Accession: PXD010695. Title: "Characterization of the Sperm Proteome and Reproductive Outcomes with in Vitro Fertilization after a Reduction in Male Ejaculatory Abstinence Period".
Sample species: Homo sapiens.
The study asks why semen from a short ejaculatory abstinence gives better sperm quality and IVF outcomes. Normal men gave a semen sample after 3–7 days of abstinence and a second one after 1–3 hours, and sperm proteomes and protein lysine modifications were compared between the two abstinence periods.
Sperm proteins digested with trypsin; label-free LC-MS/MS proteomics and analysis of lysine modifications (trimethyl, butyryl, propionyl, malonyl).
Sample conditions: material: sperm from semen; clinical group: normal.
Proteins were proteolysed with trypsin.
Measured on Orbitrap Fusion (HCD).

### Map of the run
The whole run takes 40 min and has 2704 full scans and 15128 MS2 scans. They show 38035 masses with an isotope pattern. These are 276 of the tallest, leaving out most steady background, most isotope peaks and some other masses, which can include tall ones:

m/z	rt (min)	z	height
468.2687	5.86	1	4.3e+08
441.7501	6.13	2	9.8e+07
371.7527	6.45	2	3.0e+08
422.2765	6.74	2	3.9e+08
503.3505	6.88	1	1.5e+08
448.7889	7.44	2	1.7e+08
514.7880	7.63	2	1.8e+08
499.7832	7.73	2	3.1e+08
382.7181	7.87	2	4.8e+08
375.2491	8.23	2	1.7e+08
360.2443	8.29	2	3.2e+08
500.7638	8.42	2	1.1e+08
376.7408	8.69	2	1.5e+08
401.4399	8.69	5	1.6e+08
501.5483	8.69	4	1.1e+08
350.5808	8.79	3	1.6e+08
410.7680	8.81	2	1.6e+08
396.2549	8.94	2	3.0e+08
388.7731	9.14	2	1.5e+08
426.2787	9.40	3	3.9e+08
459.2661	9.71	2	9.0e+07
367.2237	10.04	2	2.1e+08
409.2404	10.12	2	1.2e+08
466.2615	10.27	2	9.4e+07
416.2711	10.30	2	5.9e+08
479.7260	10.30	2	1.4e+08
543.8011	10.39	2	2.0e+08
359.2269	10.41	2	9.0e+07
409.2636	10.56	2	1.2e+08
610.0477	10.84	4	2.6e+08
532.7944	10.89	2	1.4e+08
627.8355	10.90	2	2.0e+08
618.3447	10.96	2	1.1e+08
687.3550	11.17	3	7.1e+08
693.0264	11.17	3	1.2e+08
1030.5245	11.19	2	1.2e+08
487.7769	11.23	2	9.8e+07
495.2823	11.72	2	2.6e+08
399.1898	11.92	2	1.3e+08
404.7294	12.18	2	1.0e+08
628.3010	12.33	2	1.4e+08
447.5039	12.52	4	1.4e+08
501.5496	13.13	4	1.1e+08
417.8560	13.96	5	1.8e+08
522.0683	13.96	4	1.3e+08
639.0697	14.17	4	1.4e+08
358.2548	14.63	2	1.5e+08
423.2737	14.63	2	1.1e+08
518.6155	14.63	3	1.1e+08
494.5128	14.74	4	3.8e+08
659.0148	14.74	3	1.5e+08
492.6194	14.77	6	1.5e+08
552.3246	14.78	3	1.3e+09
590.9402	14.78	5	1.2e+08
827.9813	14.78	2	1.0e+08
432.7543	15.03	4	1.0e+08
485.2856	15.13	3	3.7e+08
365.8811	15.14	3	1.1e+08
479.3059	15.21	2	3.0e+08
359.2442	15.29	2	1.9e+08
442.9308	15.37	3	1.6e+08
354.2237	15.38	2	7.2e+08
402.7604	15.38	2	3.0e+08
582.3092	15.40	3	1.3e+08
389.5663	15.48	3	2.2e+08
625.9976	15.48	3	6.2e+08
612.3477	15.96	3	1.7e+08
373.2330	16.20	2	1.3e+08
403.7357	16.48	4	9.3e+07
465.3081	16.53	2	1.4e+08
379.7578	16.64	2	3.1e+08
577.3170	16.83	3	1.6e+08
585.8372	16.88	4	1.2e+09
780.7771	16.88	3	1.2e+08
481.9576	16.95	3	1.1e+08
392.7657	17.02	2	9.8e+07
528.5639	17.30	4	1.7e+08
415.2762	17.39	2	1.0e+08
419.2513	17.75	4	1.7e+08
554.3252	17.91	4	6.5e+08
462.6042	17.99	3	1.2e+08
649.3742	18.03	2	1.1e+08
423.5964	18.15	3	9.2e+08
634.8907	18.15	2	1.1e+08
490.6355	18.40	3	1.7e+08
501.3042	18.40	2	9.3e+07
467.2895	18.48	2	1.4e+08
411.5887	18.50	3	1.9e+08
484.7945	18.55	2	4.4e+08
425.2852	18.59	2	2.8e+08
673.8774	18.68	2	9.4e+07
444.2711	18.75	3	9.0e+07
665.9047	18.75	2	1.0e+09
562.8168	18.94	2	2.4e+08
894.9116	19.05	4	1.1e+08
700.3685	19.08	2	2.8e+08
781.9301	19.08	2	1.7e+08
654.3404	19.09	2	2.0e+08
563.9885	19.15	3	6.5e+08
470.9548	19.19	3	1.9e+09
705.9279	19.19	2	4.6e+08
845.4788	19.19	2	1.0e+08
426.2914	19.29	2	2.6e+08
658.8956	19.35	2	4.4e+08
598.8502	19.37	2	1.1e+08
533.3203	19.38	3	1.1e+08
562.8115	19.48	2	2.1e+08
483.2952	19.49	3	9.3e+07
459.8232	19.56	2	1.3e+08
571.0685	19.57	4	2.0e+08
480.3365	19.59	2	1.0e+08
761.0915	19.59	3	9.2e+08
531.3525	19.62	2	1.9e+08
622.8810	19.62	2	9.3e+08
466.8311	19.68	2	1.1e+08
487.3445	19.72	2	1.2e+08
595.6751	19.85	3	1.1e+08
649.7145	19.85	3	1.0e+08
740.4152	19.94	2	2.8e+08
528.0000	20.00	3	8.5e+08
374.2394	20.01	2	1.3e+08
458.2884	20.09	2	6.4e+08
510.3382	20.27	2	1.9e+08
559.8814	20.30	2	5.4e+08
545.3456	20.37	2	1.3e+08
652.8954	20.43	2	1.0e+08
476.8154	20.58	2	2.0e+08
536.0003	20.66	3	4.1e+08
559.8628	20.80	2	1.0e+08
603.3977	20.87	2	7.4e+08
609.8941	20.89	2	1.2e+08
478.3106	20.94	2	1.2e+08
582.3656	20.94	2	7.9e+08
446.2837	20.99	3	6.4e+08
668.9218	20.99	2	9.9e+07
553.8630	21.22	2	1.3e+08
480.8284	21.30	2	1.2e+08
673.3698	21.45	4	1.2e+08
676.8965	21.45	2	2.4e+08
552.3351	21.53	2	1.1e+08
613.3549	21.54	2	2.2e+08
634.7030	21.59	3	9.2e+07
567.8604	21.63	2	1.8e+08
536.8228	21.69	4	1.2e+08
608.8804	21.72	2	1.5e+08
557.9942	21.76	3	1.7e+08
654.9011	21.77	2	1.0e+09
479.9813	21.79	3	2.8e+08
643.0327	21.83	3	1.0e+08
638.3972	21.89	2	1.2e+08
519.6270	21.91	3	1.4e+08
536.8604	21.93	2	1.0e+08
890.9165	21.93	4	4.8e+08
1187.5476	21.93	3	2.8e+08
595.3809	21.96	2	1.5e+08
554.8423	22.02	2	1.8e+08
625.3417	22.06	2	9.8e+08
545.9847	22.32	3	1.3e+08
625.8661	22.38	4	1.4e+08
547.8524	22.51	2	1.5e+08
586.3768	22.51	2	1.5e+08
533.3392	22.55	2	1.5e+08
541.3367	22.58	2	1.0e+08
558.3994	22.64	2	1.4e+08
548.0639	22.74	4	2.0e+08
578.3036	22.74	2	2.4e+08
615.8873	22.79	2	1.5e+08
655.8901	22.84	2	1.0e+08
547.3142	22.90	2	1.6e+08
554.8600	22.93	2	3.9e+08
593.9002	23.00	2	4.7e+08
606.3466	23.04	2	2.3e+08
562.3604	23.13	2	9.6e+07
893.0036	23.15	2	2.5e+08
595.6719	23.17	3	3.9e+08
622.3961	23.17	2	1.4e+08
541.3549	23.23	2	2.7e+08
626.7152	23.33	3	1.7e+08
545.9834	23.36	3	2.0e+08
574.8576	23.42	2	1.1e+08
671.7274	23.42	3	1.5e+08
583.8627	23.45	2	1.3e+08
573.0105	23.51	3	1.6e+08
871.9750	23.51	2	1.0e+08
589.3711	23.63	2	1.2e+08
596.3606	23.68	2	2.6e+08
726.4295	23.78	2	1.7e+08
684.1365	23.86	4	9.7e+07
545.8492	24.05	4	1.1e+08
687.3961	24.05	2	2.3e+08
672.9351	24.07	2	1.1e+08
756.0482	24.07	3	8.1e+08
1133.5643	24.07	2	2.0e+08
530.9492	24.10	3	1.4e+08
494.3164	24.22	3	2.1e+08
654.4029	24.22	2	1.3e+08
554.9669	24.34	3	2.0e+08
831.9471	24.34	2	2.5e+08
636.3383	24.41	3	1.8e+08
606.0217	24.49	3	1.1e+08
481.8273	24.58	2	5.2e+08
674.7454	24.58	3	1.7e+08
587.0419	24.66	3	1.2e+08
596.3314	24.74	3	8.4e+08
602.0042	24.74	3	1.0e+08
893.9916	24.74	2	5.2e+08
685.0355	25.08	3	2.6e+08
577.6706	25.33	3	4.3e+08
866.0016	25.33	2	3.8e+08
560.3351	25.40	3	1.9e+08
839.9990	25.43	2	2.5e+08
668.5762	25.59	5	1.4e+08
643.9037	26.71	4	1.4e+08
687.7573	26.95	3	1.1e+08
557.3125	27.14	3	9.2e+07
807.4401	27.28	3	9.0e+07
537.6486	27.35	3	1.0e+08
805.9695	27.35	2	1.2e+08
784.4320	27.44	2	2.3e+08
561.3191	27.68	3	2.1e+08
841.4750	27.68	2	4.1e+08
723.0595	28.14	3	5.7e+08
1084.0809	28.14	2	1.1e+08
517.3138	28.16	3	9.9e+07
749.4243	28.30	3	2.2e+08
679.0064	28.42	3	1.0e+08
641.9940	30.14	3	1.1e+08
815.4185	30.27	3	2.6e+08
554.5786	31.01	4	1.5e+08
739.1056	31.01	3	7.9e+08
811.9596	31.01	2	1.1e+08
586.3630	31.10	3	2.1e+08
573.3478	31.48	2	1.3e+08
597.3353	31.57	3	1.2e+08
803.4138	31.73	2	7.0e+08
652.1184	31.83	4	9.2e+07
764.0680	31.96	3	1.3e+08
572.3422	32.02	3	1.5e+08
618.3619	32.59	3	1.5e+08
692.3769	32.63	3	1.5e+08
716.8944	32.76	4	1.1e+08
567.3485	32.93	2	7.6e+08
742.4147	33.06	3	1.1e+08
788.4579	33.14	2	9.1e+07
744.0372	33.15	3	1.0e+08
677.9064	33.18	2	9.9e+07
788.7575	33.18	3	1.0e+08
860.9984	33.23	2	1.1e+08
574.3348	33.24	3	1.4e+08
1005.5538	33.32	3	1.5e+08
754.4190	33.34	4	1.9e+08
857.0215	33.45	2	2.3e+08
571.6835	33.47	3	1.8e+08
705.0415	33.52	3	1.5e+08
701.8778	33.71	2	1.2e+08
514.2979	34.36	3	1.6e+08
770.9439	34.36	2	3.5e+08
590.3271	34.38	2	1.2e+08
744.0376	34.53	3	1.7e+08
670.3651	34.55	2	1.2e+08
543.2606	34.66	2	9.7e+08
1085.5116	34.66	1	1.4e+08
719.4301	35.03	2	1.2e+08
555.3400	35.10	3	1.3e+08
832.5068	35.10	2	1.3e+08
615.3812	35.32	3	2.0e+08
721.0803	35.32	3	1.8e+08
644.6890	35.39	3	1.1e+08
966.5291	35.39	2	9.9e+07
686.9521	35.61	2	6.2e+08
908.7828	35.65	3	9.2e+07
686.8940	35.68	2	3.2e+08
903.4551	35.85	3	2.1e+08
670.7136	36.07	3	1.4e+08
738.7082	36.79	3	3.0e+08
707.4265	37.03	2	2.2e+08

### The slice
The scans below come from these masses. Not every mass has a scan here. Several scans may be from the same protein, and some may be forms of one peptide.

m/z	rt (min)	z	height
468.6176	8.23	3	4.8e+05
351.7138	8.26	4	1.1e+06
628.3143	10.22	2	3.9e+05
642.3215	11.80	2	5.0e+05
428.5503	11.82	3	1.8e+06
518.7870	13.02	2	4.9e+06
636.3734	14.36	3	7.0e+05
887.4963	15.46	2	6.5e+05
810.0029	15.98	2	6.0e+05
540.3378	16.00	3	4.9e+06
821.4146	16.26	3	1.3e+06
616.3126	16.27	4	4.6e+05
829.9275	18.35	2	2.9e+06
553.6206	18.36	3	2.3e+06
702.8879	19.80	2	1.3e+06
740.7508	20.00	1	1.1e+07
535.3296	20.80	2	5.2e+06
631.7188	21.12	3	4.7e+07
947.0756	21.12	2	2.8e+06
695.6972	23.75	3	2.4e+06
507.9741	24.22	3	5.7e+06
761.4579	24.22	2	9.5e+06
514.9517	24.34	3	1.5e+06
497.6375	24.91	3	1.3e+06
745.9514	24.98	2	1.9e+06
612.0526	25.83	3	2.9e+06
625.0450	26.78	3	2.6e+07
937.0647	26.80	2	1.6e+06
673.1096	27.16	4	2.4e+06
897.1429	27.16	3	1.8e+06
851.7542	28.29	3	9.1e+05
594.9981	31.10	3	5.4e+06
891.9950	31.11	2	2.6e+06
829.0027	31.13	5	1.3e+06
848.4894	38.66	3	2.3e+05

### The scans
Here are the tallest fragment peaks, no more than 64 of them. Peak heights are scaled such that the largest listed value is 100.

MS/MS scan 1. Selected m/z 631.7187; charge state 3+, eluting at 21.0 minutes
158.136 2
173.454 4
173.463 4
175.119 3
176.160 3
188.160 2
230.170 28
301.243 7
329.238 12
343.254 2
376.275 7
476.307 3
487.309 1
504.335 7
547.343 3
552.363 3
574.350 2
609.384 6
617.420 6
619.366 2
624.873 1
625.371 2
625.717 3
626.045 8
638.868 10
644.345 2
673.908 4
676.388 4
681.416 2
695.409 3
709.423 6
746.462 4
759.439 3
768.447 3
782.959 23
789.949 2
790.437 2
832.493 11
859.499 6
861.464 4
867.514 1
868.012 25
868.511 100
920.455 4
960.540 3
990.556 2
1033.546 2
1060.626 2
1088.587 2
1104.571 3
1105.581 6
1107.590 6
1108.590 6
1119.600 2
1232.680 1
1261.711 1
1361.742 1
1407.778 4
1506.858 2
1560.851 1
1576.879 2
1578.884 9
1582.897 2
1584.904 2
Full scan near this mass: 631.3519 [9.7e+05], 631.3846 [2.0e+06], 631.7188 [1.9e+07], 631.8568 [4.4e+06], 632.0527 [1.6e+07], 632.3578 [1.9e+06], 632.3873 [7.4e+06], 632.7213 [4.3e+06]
Assignment: [TMT6plex]-VFAENK[TMT6plex]EIQK[TMT6plex]
Confidence in the match: 99%
Alternatives: n/a
Interpreted peaks:
* 376.275 = y1
* 504.335 = y2
* 617.420 = y3
* 746.462 = y4
* 552.363 = y5(2+)
* 609.384 = y6(2+)
* 673.908 = y7(2+)
* 709.423 = y8(2+)
* 782.959 = y9(2+)
* 329.238 = b1
* 476.307 = b2
* 547.343 = b3
* 676.388 = b4
* 790.437 = b5
* 574.350 = b6(2+)
* 638.868 = b7(2+)
* 695.409 = b8(2+)
* 759.439 = b9(2+)
* 487.309 = y2-17
* 301.243 = a1
* 625.717 = precursor-18(3+)
* 626.045 = precursor-17(3+)
* 230.170 = cleaved tag
Further peaks fit a co-eluting peptide: [TMT6plex]-LFEQNVQR, charge 2, m/z 631.86; its peaks: y1 175.119, b3 619.366, y5 644.345, b5 861.464, y7 920.455, b6 960.540, b7 1088.587

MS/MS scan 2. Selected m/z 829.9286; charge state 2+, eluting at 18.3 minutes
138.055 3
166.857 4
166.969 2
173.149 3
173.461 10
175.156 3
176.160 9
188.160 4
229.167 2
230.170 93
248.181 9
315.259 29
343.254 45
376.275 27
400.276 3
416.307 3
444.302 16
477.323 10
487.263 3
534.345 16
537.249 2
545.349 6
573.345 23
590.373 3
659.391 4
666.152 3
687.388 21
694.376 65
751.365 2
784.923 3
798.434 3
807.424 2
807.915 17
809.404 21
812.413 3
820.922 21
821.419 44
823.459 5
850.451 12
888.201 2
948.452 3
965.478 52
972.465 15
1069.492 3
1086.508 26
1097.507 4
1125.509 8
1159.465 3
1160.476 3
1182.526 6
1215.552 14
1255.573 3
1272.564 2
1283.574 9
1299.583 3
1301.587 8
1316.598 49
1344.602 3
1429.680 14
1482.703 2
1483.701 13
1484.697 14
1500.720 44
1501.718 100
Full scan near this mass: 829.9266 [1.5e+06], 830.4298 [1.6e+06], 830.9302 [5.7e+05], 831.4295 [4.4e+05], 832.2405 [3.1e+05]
Assignment: [TMT6plex]-ITENYDC[Carbamidomethyl]GTK[TMT6plex]
Confidence in the match: 99%
Alternatives: n/a
Interpreted peaks:
* 376.275 = y1
* 477.323 = y2
* 534.345 = y3
* 694.376 = y4
* 809.404 = y5
* 972.465 = y6
* 1086.508 = y7
* 1215.552 = y8
* 1316.598 = y9
* 343.254 = b1
* 444.302 = b2
* 573.345 = b3
* 687.388 = b4
* 850.451 = b5
* 965.478 = b6
* 1125.509 = b7
* 1182.526 = b8
* 1283.574 = b9
* 1069.492 = y7-17
* 1299.583 = y9-17
* 948.452 = b6-17
* 315.259 = a1
* 416.307 = a2
* 545.349 = a3
* 659.391 = a4
* 1097.507 = a7
* 820.922 = precursor-18(2+)
* 821.419 = precursor-17(2+)
* 230.170 = cleaved tag

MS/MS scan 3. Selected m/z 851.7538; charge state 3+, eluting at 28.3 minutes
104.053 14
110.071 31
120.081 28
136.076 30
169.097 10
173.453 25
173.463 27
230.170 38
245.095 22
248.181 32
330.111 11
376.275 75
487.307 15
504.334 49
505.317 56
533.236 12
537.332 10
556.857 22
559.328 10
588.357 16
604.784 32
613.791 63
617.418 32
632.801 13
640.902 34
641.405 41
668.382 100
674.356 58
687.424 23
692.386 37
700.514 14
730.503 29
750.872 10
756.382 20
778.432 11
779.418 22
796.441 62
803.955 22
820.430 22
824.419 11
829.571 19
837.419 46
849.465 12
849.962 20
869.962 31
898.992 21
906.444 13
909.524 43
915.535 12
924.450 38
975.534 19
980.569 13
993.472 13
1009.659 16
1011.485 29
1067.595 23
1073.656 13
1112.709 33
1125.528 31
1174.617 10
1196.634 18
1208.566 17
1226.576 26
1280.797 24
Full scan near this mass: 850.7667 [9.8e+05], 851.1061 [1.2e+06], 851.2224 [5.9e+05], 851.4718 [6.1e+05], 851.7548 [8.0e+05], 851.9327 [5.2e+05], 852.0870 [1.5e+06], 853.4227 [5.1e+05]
Assignment: [TMT6plex]-DTLDYSSNTMESALQYEK[TMT6plex]
Confidence in the match: 99%
Alternatives: n/a
Interpreted peaks:
* 376.275 = y1
* 505.317 = y2
* 668.382 = y3
* 796.441 = y4
* 909.524 = y5
* 980.569 = y6
* 1067.595 = y7
* 1196.634 = y8
* 559.328 = b3
* 674.356 = b4
* 837.419 = b5
* 924.450 = b6
* 1011.485 = b7
* 1125.528 = b8
* 1226.576 = b9
* 487.307 = y2-18
* 778.432 = y4-18
* 779.418 = y4-17
* 906.444 = b6-18
* 993.472 = b7-18
* 1208.566 = b9-18
* 104.053 = Imm-M
* 136.076 = Imm-Y
* 230.170 = cleaved tag

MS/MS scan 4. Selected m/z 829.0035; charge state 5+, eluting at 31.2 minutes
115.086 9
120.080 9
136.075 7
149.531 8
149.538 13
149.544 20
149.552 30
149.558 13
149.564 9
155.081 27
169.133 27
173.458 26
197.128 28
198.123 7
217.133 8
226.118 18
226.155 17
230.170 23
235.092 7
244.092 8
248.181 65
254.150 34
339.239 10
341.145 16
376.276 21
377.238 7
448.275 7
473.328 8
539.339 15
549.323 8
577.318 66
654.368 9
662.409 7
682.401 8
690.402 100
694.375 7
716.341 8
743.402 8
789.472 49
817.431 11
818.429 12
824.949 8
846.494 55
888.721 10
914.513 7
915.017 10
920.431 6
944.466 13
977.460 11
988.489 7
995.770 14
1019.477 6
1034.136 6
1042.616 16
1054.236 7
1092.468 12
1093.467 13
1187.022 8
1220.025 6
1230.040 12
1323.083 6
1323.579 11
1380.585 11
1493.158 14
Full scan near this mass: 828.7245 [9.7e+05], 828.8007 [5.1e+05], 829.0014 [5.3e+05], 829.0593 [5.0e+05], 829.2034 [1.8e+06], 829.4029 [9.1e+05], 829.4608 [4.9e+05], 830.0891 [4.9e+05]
Assignment: unassigned

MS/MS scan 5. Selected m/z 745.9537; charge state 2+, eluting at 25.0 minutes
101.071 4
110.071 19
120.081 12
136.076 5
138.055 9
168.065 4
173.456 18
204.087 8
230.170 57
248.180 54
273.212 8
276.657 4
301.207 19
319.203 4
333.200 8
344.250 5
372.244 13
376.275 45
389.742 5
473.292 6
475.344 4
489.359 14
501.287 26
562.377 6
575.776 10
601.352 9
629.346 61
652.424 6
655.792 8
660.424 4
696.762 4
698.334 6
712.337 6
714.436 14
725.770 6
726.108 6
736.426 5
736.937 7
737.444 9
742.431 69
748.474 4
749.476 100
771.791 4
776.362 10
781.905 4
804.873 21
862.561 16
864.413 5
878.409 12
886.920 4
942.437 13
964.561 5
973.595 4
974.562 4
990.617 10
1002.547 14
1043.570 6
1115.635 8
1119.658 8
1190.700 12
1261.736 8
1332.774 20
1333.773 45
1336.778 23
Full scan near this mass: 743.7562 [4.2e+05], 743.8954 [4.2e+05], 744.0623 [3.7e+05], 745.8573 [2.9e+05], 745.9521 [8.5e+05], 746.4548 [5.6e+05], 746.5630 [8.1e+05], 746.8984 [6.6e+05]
Assignment: [TMT6plex]-AAEQLPYLK[TMT6plex]
Confidence in the match: 99%
Alternatives: n/a
Interpreted peaks:
* 376.275 = y1
* 489.359 = y2
* 652.424 = y3
* 749.476 = y4
* 862.561 = y5
* 990.617 = y6
* 1119.658 = y7
* 1190.700 = y8
* 301.207 = b1
* 372.244 = b2
* 501.287 = b3
* 629.346 = b4
* 742.431 = b5
* 1002.547 = b7
* 1115.635 = b8
* 973.595 = y6-17
* 273.212 = a1
* 344.250 = a2
* 473.292 = a3
* 601.352 = a4
* 714.436 = a5
* 737.444 = precursor-17(2+)
* 101.071 = Imm-Q
* 136.076 = Imm-Y
* 230.170 = cleaved tag

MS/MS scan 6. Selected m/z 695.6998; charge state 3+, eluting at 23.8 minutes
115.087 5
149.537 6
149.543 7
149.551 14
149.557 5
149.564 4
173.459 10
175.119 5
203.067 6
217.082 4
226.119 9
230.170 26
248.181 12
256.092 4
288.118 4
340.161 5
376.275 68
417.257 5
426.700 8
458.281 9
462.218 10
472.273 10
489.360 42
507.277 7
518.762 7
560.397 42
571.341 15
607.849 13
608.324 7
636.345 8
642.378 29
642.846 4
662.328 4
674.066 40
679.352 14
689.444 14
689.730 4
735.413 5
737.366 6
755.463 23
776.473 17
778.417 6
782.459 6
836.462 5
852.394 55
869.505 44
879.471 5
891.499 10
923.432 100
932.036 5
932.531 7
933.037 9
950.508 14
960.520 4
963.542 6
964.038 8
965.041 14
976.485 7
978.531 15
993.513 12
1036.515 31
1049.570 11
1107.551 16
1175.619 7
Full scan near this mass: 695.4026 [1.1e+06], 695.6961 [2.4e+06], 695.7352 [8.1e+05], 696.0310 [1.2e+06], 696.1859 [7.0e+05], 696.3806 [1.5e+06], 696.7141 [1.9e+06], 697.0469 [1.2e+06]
Assignment: [TMT6plex]-NYTEDAIASDSEAIK[TMT6plex]
Confidence in the match: 99%
Alternatives: n/a
Interpreted peaks:
* 376.275 = y1
* 489.360 = y2
* 560.397 = y3
* 689.444 = y4
* 776.473 = y5
* 891.499 = y6
* 978.531 = y7
* 1049.570 = y8
* 507.277 = b2
* 608.324 = b3
* 737.366 = b4
* 852.394 = b5
* 923.432 = b6
* 1036.515 = b7
* 1107.551 = b8
* 960.520 = y7-18
* 203.067 = internal SD
* 217.082 = internal SE
* 288.118 = internal SEA
* 230.170 = cleaved tag

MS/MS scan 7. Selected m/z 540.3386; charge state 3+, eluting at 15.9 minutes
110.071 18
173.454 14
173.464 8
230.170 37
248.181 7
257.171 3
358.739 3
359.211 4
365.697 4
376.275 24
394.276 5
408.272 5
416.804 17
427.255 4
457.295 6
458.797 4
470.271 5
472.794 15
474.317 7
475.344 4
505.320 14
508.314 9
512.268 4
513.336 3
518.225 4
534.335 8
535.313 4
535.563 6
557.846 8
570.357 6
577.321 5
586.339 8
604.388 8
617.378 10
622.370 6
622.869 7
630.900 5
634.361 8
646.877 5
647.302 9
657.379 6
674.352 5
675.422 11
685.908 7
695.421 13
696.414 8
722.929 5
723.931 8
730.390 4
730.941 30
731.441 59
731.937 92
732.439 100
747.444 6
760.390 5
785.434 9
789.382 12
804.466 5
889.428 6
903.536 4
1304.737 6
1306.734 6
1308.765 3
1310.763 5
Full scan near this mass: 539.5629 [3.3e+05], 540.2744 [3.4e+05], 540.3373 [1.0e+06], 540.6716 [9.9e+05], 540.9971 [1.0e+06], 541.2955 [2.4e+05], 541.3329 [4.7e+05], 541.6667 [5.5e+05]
Assignment: [TMT6plex]-EK[TMT6plex]VEAVEK[TMT6plex]
Confidence in the match: 99%
Alternatives: n/a
Interpreted peaks:
* 376.275 = y1
* 505.320 = y2
* 604.388 = y3
* 675.422 = y4
* 804.466 = y5
* 903.536 = y6
* 630.900 = y7(2+)
* 359.211 = b1
* 358.739 = b2(2+)
* 408.272 = b3(2+)
* 472.794 = b4(2+)
* 508.314 = b5(2+)
* 557.846 = b6(2+)
* 622.370 = b7(2+)
* 534.335 = precursor-18(3+)
* 230.170 = cleaved tag
* 622.869 = b7(2+) isotope

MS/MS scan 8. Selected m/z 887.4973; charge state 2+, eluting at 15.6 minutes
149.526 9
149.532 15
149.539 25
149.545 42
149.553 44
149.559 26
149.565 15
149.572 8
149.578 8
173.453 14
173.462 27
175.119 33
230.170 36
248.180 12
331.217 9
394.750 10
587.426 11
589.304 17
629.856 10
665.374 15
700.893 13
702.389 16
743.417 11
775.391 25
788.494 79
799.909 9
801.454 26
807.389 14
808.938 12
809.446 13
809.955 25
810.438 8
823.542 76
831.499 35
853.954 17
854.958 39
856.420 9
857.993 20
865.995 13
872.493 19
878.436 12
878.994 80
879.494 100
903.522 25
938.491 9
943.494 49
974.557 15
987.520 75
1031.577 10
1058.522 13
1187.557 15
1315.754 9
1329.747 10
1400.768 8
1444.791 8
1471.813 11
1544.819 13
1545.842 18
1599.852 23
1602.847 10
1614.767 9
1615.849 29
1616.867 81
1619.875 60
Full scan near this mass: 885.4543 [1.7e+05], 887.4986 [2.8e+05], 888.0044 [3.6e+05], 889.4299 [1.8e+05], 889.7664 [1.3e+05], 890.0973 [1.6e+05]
Assignment: [TMT6plex]-K[TMT6plex]EDAENLAAAQR
Confidence in the match: 99%
Alternatives: n/a
Interpreted peaks:
* 175.119 = y1
* 743.417 = y7
* 943.494 = y9
* 1058.522 = y10
* 1187.557 = y11
* 587.426 = b1
* 831.499 = b3
* 1031.577 = b5
* 629.856 = b7(2+)
* 1329.747 = b8
* 665.374 = b8(2+)
* 1400.768 = b9
* 700.893 = b9(2+)
* 1471.813 = b10
* 230.170 = cleaved tag

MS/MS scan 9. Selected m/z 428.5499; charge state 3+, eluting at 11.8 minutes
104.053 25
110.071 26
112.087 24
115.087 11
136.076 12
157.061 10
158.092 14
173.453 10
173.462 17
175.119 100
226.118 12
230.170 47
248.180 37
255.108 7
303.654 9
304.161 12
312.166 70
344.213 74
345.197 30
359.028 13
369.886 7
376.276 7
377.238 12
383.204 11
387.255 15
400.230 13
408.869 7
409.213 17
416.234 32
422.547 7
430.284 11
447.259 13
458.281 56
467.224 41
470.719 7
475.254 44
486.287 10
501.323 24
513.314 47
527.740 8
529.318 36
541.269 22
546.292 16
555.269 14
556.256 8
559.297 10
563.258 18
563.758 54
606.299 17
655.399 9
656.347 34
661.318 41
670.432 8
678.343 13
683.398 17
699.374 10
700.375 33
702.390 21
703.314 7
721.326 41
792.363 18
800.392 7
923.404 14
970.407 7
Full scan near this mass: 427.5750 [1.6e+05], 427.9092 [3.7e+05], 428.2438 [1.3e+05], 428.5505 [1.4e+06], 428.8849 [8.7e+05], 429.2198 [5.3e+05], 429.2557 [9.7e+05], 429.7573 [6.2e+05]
Assignment: [TMT6plex]-NMADRYER
Confidence in the match: 99%
Alternatives: n/a
Interpreted peaks:
* 175.119 = y1
* 304.161 = y2
* 467.224 = y3
* 312.166 = y4(2+)
* 470.719 = y7(2+)
* 344.213 = b1
* 475.254 = b2
* 546.292 = b3
* 661.318 = b4
* 409.213 = b5(2+)
* 555.269 = b7(2+)
* 158.092 = y1-17
* 606.299 = y4-17
* 303.654 = y4-17(2+)
* 721.326 = y5-17
* 792.363 = y6-17
* 923.404 = y7-17
* 800.392 = b5-17
* 447.259 = a2
* 422.547 = precursor-18(3+)
* 104.053 = Imm-M
* 112.087 = Imm-R-17
* 136.076 = Imm-Y
* 230.170 = cleaved tag

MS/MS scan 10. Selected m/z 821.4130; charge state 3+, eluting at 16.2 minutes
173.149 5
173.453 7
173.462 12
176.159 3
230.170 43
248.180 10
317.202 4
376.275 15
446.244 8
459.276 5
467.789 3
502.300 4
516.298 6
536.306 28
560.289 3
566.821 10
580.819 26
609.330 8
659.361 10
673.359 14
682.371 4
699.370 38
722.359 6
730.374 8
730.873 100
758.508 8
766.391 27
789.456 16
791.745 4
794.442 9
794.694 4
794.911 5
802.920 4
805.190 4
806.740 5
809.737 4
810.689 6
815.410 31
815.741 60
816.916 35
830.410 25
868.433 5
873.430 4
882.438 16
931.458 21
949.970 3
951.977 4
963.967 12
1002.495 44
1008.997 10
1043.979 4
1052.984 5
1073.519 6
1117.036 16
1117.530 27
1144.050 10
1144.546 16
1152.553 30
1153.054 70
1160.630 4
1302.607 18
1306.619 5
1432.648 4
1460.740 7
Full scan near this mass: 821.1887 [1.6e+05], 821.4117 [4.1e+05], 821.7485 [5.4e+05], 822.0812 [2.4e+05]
Assignment: [TMT6plex]-SENK[TMT6plex]NEGQDATMYC[Carbamidomethyl]K[TMT6plex]
Confidence in the match: 99%
Alternatives: n/a
Interpreted peaks:
* 376.275 = y1
* 536.306 = y2
* 699.370 = y3
* 830.410 = y4
* 931.458 = y5
* 1002.495 = y6
* 1117.530 = y7
* 1302.607 = y9
* 951.977 = y12(2+)
* 1008.997 = y13(2+)
* 1073.519 = y14(2+)
* 317.202 = b1
* 446.244 = b2
* 560.289 = b3
* 459.276 = b4(2+)
* 516.298 = b5(2+)
* 1160.630 = b6
* 580.819 = b6(2+)
* 609.330 = b7(2+)
* 673.359 = b8(2+)
* 1460.740 = b9
* 730.873 = b9(2+)
* 766.391 = b10(2+)
* 816.916 = b11(2+)
* 882.438 = b12(2+)
* 963.967 = b13(2+)
* 1043.979 = b14(2+)
* 722.359 = b9-17(2+)
* 873.430 = b12-18(2+)
* 815.410 = precursor-18(3+)
* 815.741 = precursor-17(3+)
* 230.170 = cleaved tag

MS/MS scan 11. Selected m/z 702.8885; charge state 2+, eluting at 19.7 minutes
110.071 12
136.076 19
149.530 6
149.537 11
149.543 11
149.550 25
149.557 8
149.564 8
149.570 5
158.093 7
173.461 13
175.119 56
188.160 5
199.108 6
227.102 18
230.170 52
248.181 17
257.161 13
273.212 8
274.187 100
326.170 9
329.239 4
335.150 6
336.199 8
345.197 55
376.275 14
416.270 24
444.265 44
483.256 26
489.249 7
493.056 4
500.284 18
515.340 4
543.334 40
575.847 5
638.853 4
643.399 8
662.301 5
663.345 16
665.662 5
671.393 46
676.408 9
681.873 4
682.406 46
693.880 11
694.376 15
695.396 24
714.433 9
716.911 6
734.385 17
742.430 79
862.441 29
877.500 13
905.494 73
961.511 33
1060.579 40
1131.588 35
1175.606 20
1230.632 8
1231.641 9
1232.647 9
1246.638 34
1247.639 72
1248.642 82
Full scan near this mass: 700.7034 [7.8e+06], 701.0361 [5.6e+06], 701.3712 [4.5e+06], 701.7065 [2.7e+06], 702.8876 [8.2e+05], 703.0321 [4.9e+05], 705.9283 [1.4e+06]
Assignment: [TMT6plex]-DVVQAYPEVR
Confidence in the match: 99%
Alternatives: n/a
Interpreted peaks:
* 175.119 = y1
* 274.187 = y2
* 500.284 = y4
* 663.345 = y5
* 734.385 = y6
* 862.441 = y7
* 961.511 = y8
* 1060.579 = y9
* 345.197 = b1
* 444.265 = b2
* 543.334 = b3
* 671.393 = b4
* 742.430 = b5
* 905.494 = b6
* 1131.588 = b8
* 158.093 = y1-17
* 257.161 = y2-17
* 483.256 = y4-17
* 416.270 = a2
* 515.340 = a3
* 643.399 = a4
* 714.433 = a5
* 877.500 = a6
* 693.880 = precursor-18(2+)
* 694.376 = precursor-17(2+)
* 199.108 = internal PE-28
* 227.102 = internal PE
* 326.170 = internal PEV
* 136.076 = Imm-Y
* 230.170 = cleaved tag

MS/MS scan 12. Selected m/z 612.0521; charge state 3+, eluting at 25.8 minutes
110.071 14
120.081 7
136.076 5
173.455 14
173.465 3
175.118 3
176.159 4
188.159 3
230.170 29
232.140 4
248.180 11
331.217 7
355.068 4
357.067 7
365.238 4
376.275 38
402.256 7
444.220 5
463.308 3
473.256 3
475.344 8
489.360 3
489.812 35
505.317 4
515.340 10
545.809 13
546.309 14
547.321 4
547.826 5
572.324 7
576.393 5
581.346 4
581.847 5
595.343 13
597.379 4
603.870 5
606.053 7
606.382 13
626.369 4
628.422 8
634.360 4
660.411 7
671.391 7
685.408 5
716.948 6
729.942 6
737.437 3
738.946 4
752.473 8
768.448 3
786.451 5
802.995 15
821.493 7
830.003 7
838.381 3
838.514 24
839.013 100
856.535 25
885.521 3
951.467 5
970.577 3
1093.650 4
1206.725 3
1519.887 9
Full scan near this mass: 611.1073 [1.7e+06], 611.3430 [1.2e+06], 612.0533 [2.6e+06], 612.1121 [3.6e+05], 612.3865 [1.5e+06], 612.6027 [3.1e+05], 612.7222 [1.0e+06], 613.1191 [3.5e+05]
Assignment: [TMT6plex]-TALLLDNMK[TMT6plex]K[TMT6plex]
Confidence in the match: 99%
Alternatives: n/a
Interpreted peaks:
* 376.275 = y1
* 489.812 = y4(2+)
* 1093.650 = y5
* 547.321 = y5(2+)
* 1206.725 = y6
* 603.870 = y6(2+)
* 660.411 = y7(2+)
* 716.948 = y8(2+)
* 752.473 = y9(2+)
* 331.217 = b1
* 402.256 = b2
* 515.340 = b3
* 628.422 = b4
* 856.535 = b6
* 970.577 = b7
* 729.942 = b9(2+)
* 838.514 = b6-18
* 606.053 = precursor-18(3+)
* 606.382 = precursor-17(3+)
* 230.170 = cleaved tag
* 547.826 = y5(2+) isotope

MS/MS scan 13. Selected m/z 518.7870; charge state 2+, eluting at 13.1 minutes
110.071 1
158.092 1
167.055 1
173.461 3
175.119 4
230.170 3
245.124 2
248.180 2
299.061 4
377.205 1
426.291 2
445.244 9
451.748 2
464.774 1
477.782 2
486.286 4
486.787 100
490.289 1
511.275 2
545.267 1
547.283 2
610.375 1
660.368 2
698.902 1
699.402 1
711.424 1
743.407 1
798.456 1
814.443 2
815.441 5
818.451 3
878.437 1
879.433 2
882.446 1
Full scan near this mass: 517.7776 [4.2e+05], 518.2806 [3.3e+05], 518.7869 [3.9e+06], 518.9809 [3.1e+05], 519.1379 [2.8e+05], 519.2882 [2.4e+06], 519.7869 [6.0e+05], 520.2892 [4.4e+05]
Assignment: [TMT6plex]-M[Oxidation]LPSTSR
Confidence in the match: 90%
Alternatives: n/a
Interpreted peaks:
* 175.119 = y1
* 547.283 = y5
* 660.368 = y6
* 377.205 = b1
* 490.289 = b2
* 158.092 = y1-17
* 245.124 = y2-17
* 426.291 = b2-64
* 610.375 = b4-64
* 711.424 = b5-64
* 798.456 = b6-64
* 486.787 = precursor-64(2+)
* 230.170 = cleaved tag

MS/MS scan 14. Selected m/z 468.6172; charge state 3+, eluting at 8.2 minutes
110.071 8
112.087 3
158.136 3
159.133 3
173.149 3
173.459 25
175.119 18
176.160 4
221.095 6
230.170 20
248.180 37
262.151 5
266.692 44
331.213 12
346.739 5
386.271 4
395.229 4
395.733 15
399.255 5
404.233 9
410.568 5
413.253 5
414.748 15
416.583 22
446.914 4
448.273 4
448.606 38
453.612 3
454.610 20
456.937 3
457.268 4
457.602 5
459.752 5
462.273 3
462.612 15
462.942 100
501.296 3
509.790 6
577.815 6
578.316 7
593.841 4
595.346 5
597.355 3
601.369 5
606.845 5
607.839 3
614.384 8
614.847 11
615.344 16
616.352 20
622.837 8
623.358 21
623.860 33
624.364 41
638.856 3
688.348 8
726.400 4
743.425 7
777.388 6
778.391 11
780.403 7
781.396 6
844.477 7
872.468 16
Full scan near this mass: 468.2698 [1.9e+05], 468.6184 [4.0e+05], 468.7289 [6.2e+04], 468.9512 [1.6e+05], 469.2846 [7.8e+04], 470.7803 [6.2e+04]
Assignment: [TMT6plex]-RVEEEK[TMT6plex]R
Confidence in the match: 98%
Alternatives: n/a
Interpreted peaks:
* 175.119 = y1
* 266.692 = y2(2+)
* 331.213 = y3(2+)
* 395.733 = y4(2+)
* 509.790 = y6(2+)
* 386.271 = b1
* 614.384 = b3
* 743.425 = b4
* 872.468 = b5
* 597.355 = b3-17
* 726.400 = b4-17
* 844.477 = a5
* 462.612 = precursor-18(3+)
* 462.942 = precursor-17(3+)
* 616.352 = internal EEK[TMT6plex]
* 112.087 = Imm-R-17
* 230.170 = cleaved tag

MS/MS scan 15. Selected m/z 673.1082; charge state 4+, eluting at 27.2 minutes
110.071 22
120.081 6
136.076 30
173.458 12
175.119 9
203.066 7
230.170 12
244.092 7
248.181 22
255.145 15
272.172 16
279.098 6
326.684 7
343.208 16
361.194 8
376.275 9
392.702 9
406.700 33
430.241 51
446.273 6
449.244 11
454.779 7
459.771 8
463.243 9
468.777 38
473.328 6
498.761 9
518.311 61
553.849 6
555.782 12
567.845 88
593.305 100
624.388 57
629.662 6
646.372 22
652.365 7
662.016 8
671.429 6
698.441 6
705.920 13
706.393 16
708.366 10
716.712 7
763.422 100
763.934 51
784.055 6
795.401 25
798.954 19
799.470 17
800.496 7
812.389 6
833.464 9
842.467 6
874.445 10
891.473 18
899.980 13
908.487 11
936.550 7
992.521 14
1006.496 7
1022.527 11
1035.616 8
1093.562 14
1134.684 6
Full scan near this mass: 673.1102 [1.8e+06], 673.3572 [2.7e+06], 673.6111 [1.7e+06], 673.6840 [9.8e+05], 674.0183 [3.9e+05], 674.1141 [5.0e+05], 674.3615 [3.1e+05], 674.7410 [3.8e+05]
Assignment: [TMT6plex]-LGVGAATHVVIYDASDQGLYSAPR
Confidence in the match: 99%
Alternatives: n/a
Interpreted peaks:
* 175.119 = y1
* 272.172 = y2
* 343.208 = y3
* 430.241 = y4
* 593.305 = y5
* 706.393 = y6
* 891.473 = y8
* 1006.496 = y9
* 698.441 = b6
* 936.550 = b8
* 468.777 = b8(2+)
* 1035.616 = b9
* 518.311 = b9(2+)
* 1134.684 = b10
* 567.845 = b10(2+)
* 624.388 = b11(2+)
* 705.920 = b12(2+)
* 798.954 = b14(2+)
* 842.467 = b15(2+)
* 899.980 = b16(2+)
* 992.521 = b18(2+)
* 255.145 = y2-17
* 874.445 = y8-17
* 459.771 = b8-18(2+)
* 833.464 = b15-18(2+)
* 203.066 = internal SD
* 244.092 = internal DQ
* 279.098 = internal YD
* 110.071 = Imm-H
* 136.076 = Imm-Y
* 230.170 = cleaved tag

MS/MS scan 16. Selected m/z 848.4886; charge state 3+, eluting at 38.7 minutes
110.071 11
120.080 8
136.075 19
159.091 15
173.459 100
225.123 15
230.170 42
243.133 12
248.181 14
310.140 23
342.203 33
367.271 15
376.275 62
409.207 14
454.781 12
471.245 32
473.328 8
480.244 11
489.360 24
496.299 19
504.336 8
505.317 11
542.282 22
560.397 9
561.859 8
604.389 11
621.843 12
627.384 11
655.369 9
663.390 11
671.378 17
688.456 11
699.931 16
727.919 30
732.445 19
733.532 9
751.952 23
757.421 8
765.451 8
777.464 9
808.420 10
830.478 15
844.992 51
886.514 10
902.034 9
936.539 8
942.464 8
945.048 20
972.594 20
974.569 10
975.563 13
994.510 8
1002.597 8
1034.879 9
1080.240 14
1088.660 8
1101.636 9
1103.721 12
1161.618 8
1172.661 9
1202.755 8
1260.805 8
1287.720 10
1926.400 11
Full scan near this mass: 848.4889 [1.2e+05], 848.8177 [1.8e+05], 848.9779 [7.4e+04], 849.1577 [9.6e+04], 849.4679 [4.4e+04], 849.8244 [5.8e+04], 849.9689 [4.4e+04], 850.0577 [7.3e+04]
Assignment: [Acetyl]-SLVEAISLWNEGVLAADK[TMT6plex]K[TMT6plex]
Confidence in the match: 99%
Alternatives: n/a
Interpreted peaks:
* 376.275 = y1
* 733.532 = y2
* 367.271 = y2(2+)
* 1103.721 = y6
* 751.952 = y10(2+)
* 844.992 = y11(2+)
* 945.048 = y13(2+)
* 1101.636 = y16(2+)
* 243.133 = b2
* 342.203 = b3
* 471.245 = b4
* 542.282 = b5
* 655.369 = b6
* 936.539 = y13-17(2+)
* 225.123 = b2-18
* 159.091 = Imm-W
* 230.170 = cleaved tag

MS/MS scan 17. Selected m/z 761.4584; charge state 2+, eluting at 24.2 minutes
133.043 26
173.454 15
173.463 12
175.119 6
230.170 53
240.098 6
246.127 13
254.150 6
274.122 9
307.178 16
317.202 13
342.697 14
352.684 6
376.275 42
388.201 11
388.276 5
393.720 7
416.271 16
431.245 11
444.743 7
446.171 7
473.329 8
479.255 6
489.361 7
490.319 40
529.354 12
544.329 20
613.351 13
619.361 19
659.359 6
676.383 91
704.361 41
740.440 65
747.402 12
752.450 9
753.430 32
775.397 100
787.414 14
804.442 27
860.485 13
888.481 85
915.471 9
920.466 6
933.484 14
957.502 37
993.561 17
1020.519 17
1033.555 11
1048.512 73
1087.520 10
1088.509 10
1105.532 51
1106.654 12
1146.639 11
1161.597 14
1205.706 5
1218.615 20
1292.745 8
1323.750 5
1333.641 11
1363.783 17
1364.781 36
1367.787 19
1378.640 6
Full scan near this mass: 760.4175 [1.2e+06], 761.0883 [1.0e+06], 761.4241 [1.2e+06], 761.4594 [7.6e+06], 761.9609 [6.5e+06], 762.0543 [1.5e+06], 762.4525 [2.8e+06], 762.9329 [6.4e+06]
Assignment: [TMT6plex]-SVIGSSC[Carbamidomethyl]LIK[TMT6plex]
Confidence in the match: 90%
Alternatives: n/a
Interpreted peaks:
* 376.275 = y1
* 489.361 = y2
* 993.561 = y7
* 1106.654 = y8
* 1205.706 = y9
* 317.202 = b1
* 416.271 = b2
* 529.354 = b3
* 920.466 = b7
* 1033.555 = b8
* 1146.639 = b9
* 388.276 = a2
* 752.450 = precursor-18(2+)
* 133.043 = Imm-C(cam)
* 230.170 = cleaved tag

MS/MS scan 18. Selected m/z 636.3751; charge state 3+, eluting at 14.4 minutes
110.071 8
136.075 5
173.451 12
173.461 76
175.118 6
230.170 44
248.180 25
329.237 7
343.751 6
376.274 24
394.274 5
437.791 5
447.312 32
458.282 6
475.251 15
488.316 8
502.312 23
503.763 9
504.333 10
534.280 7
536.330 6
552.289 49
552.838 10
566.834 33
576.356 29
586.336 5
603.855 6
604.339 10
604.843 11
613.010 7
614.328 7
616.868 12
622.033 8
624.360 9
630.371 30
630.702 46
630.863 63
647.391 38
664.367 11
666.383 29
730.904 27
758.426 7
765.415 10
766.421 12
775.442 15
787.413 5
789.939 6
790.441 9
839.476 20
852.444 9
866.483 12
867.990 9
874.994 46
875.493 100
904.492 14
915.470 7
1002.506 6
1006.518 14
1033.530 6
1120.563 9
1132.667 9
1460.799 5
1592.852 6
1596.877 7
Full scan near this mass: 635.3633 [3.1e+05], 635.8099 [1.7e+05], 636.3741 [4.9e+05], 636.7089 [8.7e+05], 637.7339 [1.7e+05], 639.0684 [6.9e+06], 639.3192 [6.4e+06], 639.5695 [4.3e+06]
Assignment: [TMT6plex]-VK[TMT6plex]TSEEQAEAK[TMT6plex]
Confidence in the match: 99%
Alternatives: n/a
Interpreted peaks:
* 376.274 = y1
* 447.312 = y2
* 576.356 = y3
* 647.391 = y4
* 775.442 = y5
* 904.492 = y6
* 1033.530 = y7
* 1120.563 = y8
* 789.939 = y10(2+)
* 329.237 = b1
* 343.751 = b2(2+)
* 394.274 = b3(2+)
* 437.791 = b4(2+)
* 502.312 = b5(2+)
* 1132.667 = b6
* 566.834 = b6(2+)
* 630.863 = b7(2+)
* 666.383 = b8(2+)
* 1460.799 = b9
* 730.904 = b9(2+)
* 766.421 = b10(2+)
* 758.426 = y5-17
* 630.371 = precursor-18(3+)
* 630.702 = precursor-17(3+)
* 230.170 = cleaved tag
* 790.441 = y10(2+) isotope

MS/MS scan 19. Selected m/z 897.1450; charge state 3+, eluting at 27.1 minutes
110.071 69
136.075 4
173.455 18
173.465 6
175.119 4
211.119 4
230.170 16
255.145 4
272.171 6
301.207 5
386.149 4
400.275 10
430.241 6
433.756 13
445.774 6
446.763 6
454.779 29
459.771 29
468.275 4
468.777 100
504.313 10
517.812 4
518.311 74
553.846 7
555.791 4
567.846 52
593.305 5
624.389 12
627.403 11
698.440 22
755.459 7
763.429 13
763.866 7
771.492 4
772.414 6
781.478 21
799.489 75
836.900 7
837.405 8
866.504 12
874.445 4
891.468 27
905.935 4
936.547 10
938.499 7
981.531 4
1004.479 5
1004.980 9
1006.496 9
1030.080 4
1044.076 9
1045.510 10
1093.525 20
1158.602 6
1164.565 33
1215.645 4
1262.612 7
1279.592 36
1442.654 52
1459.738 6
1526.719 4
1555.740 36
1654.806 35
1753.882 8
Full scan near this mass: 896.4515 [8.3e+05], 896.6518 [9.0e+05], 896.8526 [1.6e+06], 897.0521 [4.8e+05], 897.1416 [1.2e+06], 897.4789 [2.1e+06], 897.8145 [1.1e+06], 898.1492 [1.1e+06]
Same neutral mass as scan 15, at another charge and at about the same time. The peaks in common include scan 15's b10(2+), b11(2+), y1, y2, y4, y5, y8 and y9.
Assignment: [TMT6plex]-LGVGAATHVVIYDASDQGLYSAPR
Confidence in the match: 99%
Alternatives: n/a
Interpreted peaks:
* 175.119 = y1
* 272.171 = y2
* 430.241 = y4
* 593.305 = y5
* 891.468 = y8
* 1006.496 = y9
* 1093.525 = y10
* 1164.565 = y11
* 1279.592 = y12
* 1442.654 = y13
* 1555.740 = y14
* 1654.806 = y15
* 1753.882 = y16
* 400.275 = b2
* 627.403 = b5
* 698.440 = b6
* 799.489 = b7
* 936.547 = b8
* 468.777 = b8(2+)
* 518.311 = b9(2+)
* 567.846 = b10(2+)
* 624.389 = b11(2+)
* 763.429 = b13(2+)
* 255.145 = y2-17
* 874.445 = y8-17
* 781.478 = b7-18
* 459.771 = b8-18(2+)
* 771.492 = a7
* 110.071 = Imm-H
* 136.075 = Imm-Y
* 230.170 = cleaved tag

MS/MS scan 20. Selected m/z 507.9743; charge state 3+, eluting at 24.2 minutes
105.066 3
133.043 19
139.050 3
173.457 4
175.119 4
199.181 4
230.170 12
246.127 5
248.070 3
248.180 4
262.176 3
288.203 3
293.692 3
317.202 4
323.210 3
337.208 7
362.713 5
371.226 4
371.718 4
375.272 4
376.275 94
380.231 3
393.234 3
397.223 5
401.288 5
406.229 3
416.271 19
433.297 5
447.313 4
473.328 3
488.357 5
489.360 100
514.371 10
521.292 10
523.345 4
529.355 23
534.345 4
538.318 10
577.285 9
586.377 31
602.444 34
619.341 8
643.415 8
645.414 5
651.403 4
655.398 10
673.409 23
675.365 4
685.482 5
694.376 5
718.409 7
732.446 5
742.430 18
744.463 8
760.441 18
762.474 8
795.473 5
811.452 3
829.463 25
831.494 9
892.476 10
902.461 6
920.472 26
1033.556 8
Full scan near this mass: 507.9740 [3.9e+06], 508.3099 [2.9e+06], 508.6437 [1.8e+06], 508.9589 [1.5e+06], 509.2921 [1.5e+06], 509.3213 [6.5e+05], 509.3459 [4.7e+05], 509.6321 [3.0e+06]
Same neutral mass as scan 17, at another charge and at about the same time. Shared peaks include scan 17's b1, b2, b3, b7, b8, y1 and y2.
Assignment: [TMT6plex]-SVIGSSC[Carbamidomethyl]LIK[TMT6plex]
Confidence in the match: 99%
Alternatives: n/a
Interpreted peaks:
* 376.275 = y1
* 489.360 = y2
* 602.444 = y3
* 762.474 = y4
* 317.202 = b1
* 416.271 = b2
* 529.355 = b3
* 586.377 = b4
* 673.409 = b5
* 760.441 = b6
* 920.472 = b7
* 1033.556 = b8
* 744.463 = y4-18
* 831.494 = y5-18
* 655.398 = b5-18
* 742.430 = b6-18
* 902.461 = b7-18
* 645.414 = a5
* 732.446 = a6
* 892.476 = a7
* 248.070 = internal SC[Carbamidomethyl]
* 133.043 = Imm-C(cam)
* 230.170 = cleaved tag
Further peaks fit a co-eluting peptide: [TMT6plex]-NFQVLC[Carbamidomethyl]TGK[TMT6plex], charge 3, m/z 508.96; its peaks: y2 433.297, y3 534.345, b3 619.341, y4 694.376, b4 718.409

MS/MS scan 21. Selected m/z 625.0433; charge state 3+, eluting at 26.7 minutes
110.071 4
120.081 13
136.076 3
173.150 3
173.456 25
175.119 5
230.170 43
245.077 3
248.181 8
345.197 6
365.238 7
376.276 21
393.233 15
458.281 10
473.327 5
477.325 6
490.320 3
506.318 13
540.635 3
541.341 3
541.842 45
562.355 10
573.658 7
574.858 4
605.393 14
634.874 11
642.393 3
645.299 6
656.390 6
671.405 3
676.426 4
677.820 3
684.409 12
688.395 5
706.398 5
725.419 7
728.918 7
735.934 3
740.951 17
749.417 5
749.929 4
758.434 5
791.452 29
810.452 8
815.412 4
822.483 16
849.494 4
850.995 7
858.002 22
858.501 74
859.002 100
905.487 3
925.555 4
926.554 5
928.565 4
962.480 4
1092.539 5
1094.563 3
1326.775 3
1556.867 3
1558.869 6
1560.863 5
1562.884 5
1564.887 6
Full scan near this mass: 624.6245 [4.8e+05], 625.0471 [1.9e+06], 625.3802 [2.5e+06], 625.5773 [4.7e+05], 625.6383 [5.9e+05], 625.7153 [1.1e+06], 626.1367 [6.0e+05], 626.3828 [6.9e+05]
Assignment: [TMT6plex]-YLVADK[TMT6plex]YWK[TMT6plex]
Confidence in the match: 99%
Alternatives: n/a
Interpreted peaks:
* 376.276 = y1
* 562.355 = y2
* 725.419 = y3
* 541.842 = y4(2+)
* 634.874 = y6(2+)
* 684.409 = y7(2+)
* 740.951 = y8(2+)
* 393.233 = b1
* 506.318 = b2
* 676.426 = b4
* 791.452 = b5
* 574.858 = b6(2+)
* 656.390 = b7(2+)
* 365.238 = a1
* 136.076 = Imm-Y
* 230.170 = cleaved tag

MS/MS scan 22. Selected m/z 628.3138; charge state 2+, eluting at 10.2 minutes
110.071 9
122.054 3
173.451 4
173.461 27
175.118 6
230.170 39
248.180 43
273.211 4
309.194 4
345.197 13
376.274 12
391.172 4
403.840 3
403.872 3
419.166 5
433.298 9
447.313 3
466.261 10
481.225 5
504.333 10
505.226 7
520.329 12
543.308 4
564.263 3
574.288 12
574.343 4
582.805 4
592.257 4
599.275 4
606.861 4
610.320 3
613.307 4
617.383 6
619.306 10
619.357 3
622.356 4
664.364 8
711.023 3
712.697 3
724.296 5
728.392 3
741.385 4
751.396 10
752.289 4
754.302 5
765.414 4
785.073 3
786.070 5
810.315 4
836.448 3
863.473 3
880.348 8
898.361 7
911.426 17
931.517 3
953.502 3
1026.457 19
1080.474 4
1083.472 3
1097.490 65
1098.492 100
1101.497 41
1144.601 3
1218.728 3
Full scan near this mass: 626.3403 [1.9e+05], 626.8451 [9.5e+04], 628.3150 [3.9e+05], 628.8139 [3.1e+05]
Assignment: [TMT6plex]-DC[Carbamidomethyl]SC[Carbamidomethyl]GAK[TMT6plex]
Confidence in the match: 99%
Alternatives: n/a
Interpreted peaks:
* 376.274 = y1
* 447.313 = y2
* 504.333 = y3
* 664.364 = y4
* 751.396 = y5
* 911.426 = y6
* 345.197 = b1
* 505.226 = b2
* 592.257 = b3
* 752.289 = b4
* 880.348 = b6
* 564.263 = a3
* 724.296 = a4
* 619.306 = precursor-18(2+)
* 230.170 = cleaved tag

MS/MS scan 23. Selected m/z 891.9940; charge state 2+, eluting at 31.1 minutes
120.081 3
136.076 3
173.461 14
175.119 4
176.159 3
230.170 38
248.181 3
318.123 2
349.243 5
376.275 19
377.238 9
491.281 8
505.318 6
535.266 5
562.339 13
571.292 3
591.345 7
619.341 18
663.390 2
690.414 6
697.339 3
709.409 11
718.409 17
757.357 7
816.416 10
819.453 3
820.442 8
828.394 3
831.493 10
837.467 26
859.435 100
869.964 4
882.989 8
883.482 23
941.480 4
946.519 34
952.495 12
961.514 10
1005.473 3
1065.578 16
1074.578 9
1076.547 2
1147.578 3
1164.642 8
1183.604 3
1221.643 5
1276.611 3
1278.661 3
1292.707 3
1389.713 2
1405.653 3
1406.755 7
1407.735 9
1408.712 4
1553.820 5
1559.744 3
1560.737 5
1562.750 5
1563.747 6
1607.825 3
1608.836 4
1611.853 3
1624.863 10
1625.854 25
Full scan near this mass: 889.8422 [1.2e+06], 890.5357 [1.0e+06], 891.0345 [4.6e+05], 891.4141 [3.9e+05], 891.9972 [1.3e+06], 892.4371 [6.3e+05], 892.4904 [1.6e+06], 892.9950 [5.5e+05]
Assignment: [TMT6plex]-FNQVLDQFGEK[TMT6plex]
Confidence in the match: 99%
Alternatives: n/a
Interpreted peaks:
* 376.275 = y1
* 505.318 = y2
* 562.339 = y3
* 709.409 = y4
* 837.467 = y5
* 952.495 = y6
* 1065.578 = y7
* 1164.642 = y8
* 1292.707 = y9
* 1406.755 = y10
* 377.238 = b1
* 491.281 = b2
* 619.341 = b3
* 718.409 = b4
* 831.493 = b5
* 946.519 = b6
* 1074.578 = b7
* 1221.643 = b8
* 1278.661 = b9
* 819.453 = y5-18
* 820.442 = y5-17
* 1389.713 = b10-18
* 349.243 = a1
* 591.345 = a3
* 690.414 = a4
* 882.989 = precursor-18(2+)
* 883.482 = precursor-17(2+)
* 120.081 = Imm-F
* 230.170 = cleaved tag

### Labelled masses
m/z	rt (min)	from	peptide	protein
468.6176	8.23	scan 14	[TMT6plex]-RVEEEK[TMT6plex]R	CARS1 (or a close relative)
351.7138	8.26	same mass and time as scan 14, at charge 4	[TMT6plex]-RVEEEK[TMT6plex]R	CARS1 (or a close relative)
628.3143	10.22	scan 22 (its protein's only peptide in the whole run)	[TMT6plex]-DC[Carbamidomethyl]SC[Carbamidomethyl]GAK[TMT6plex]	ADAM9 (rests on one peptide)
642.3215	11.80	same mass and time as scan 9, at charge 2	[TMT6plex]-NMADRYER	CTPS2
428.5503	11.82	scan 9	[TMT6plex]-NMADRYER	CTPS2
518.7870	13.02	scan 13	[TMT6plex]-M[Oxidation]LPSTSR	PSMD3
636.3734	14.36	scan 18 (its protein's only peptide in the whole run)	[TMT6plex]-VK[TMT6plex]TSEEQAEAK[TMT6plex]	RABGGTA (rests on one peptide)
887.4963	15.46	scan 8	[TMT6plex]-K[TMT6plex]EDAENLAAAQR	ARFGEF1
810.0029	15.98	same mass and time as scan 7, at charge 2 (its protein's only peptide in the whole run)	[TMT6plex]-EK[TMT6plex]VEAVEK[TMT6plex]	C6orf163 (rests on one peptide)
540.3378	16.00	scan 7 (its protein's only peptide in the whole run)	[TMT6plex]-EK[TMT6plex]VEAVEK[TMT6plex]	C6orf163 (rests on one peptide)
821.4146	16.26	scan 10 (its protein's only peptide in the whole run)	[TMT6plex]-SENK[TMT6plex]NEGQDATMYC[Carbamidomethyl]K[TMT6plex]	NPTN (rests on one peptide)
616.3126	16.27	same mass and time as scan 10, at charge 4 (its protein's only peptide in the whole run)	[TMT6plex]-SENK[TMT6plex]NEGQDATMYC[Carbamidomethyl]K[TMT6plex]	NPTN (rests on one peptide)
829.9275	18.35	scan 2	[TMT6plex]-ITENYDC[Carbamidomethyl]GTK[TMT6plex]	ABCF3
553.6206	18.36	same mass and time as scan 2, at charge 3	[TMT6plex]-ITENYDC[Carbamidomethyl]GTK[TMT6plex]	ABCF3
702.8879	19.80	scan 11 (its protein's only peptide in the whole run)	[TMT6plex]-DVVQAYPEVR	DHX9 (rests on one peptide)
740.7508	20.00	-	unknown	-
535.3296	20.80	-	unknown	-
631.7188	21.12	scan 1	[TMT6plex]-VFAENK[TMT6plex]EIQK[TMT6plex]	AGR2
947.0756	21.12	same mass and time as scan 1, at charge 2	[TMT6plex]-VFAENK[TMT6plex]EIQK[TMT6plex]	AGR2
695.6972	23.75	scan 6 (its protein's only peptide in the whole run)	[TMT6plex]-NYTEDAIASDSEAIK[TMT6plex]	PSMA8 (rests on one peptide)
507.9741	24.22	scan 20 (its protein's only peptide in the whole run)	[TMT6plex]-SVIGSSC[Carbamidomethyl]LIK[TMT6plex]	EIF2B3 (rests on one peptide)
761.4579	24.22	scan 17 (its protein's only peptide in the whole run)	[TMT6plex]-SVIGSSC[Carbamidomethyl]LIK[TMT6plex]	EIF2B3 (rests on one peptide)
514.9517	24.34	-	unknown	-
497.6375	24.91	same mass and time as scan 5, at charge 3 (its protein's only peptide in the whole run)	[TMT6plex]-AAEQLPYLK[TMT6plex]	PFKFB4 (rests on one peptide)
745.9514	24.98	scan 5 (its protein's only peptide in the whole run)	[TMT6plex]-AAEQLPYLK[TMT6plex]	PFKFB4 (rests on one peptide)
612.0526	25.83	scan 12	[TMT6plex]-TALLLDNMK[TMT6plex]K[TMT6plex]	AGR2
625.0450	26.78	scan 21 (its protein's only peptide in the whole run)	[TMT6plex]-YLVADK[TMT6plex]YWK[TMT6plex]	PRCP (rests on one peptide)
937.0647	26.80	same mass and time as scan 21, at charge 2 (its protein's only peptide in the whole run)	[TMT6plex]-YLVADK[TMT6plex]YWK[TMT6plex]	PRCP (rests on one peptide)
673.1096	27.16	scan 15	[TMT6plex]-LGVGAATHVVIYDASDQGLYSAPR	MPST
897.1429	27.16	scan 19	[TMT6plex]-LGVGAATHVVIYDASDQGLYSAPR	MPST
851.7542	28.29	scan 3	[TMT6plex]-DTLDYSSNTMESALQYEK[TMT6plex]	CARS1
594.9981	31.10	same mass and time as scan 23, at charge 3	[TMT6plex]-FNQVLDQFGEK[TMT6plex]	PSMD3
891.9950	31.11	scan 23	[TMT6plex]-FNQVLDQFGEK[TMT6plex]	PSMD3
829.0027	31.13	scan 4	unknown	-
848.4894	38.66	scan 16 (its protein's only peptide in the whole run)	[Acetyl]-SLVEAISLWNEGVLAADK[TMT6plex]K[TMT6plex]	NCF2 (rests on one peptide)

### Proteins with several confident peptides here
- Scans 1 and 12: 2 peptides of Anterior gradient protein 2 homolog (AGR2, O95994). These scans cover residues 90-99 and 157-166 of its 175 residues.
- Scans 3 and 14: 2 peptides of Cysteine--tRNA ligase, cytoplasmic (CARS1, P49589). These scans cover residues 440-457 and 656-662 of its 748 residues. 1 of the peptides could also come from a close relative.
- Scans 13 and 23: 2 peptides of 26S proteasome non-ATPase regulatory subunit 3 (PSMD3, O43242). These scans cover residues 100-106 and 375-385 of its 534 residues.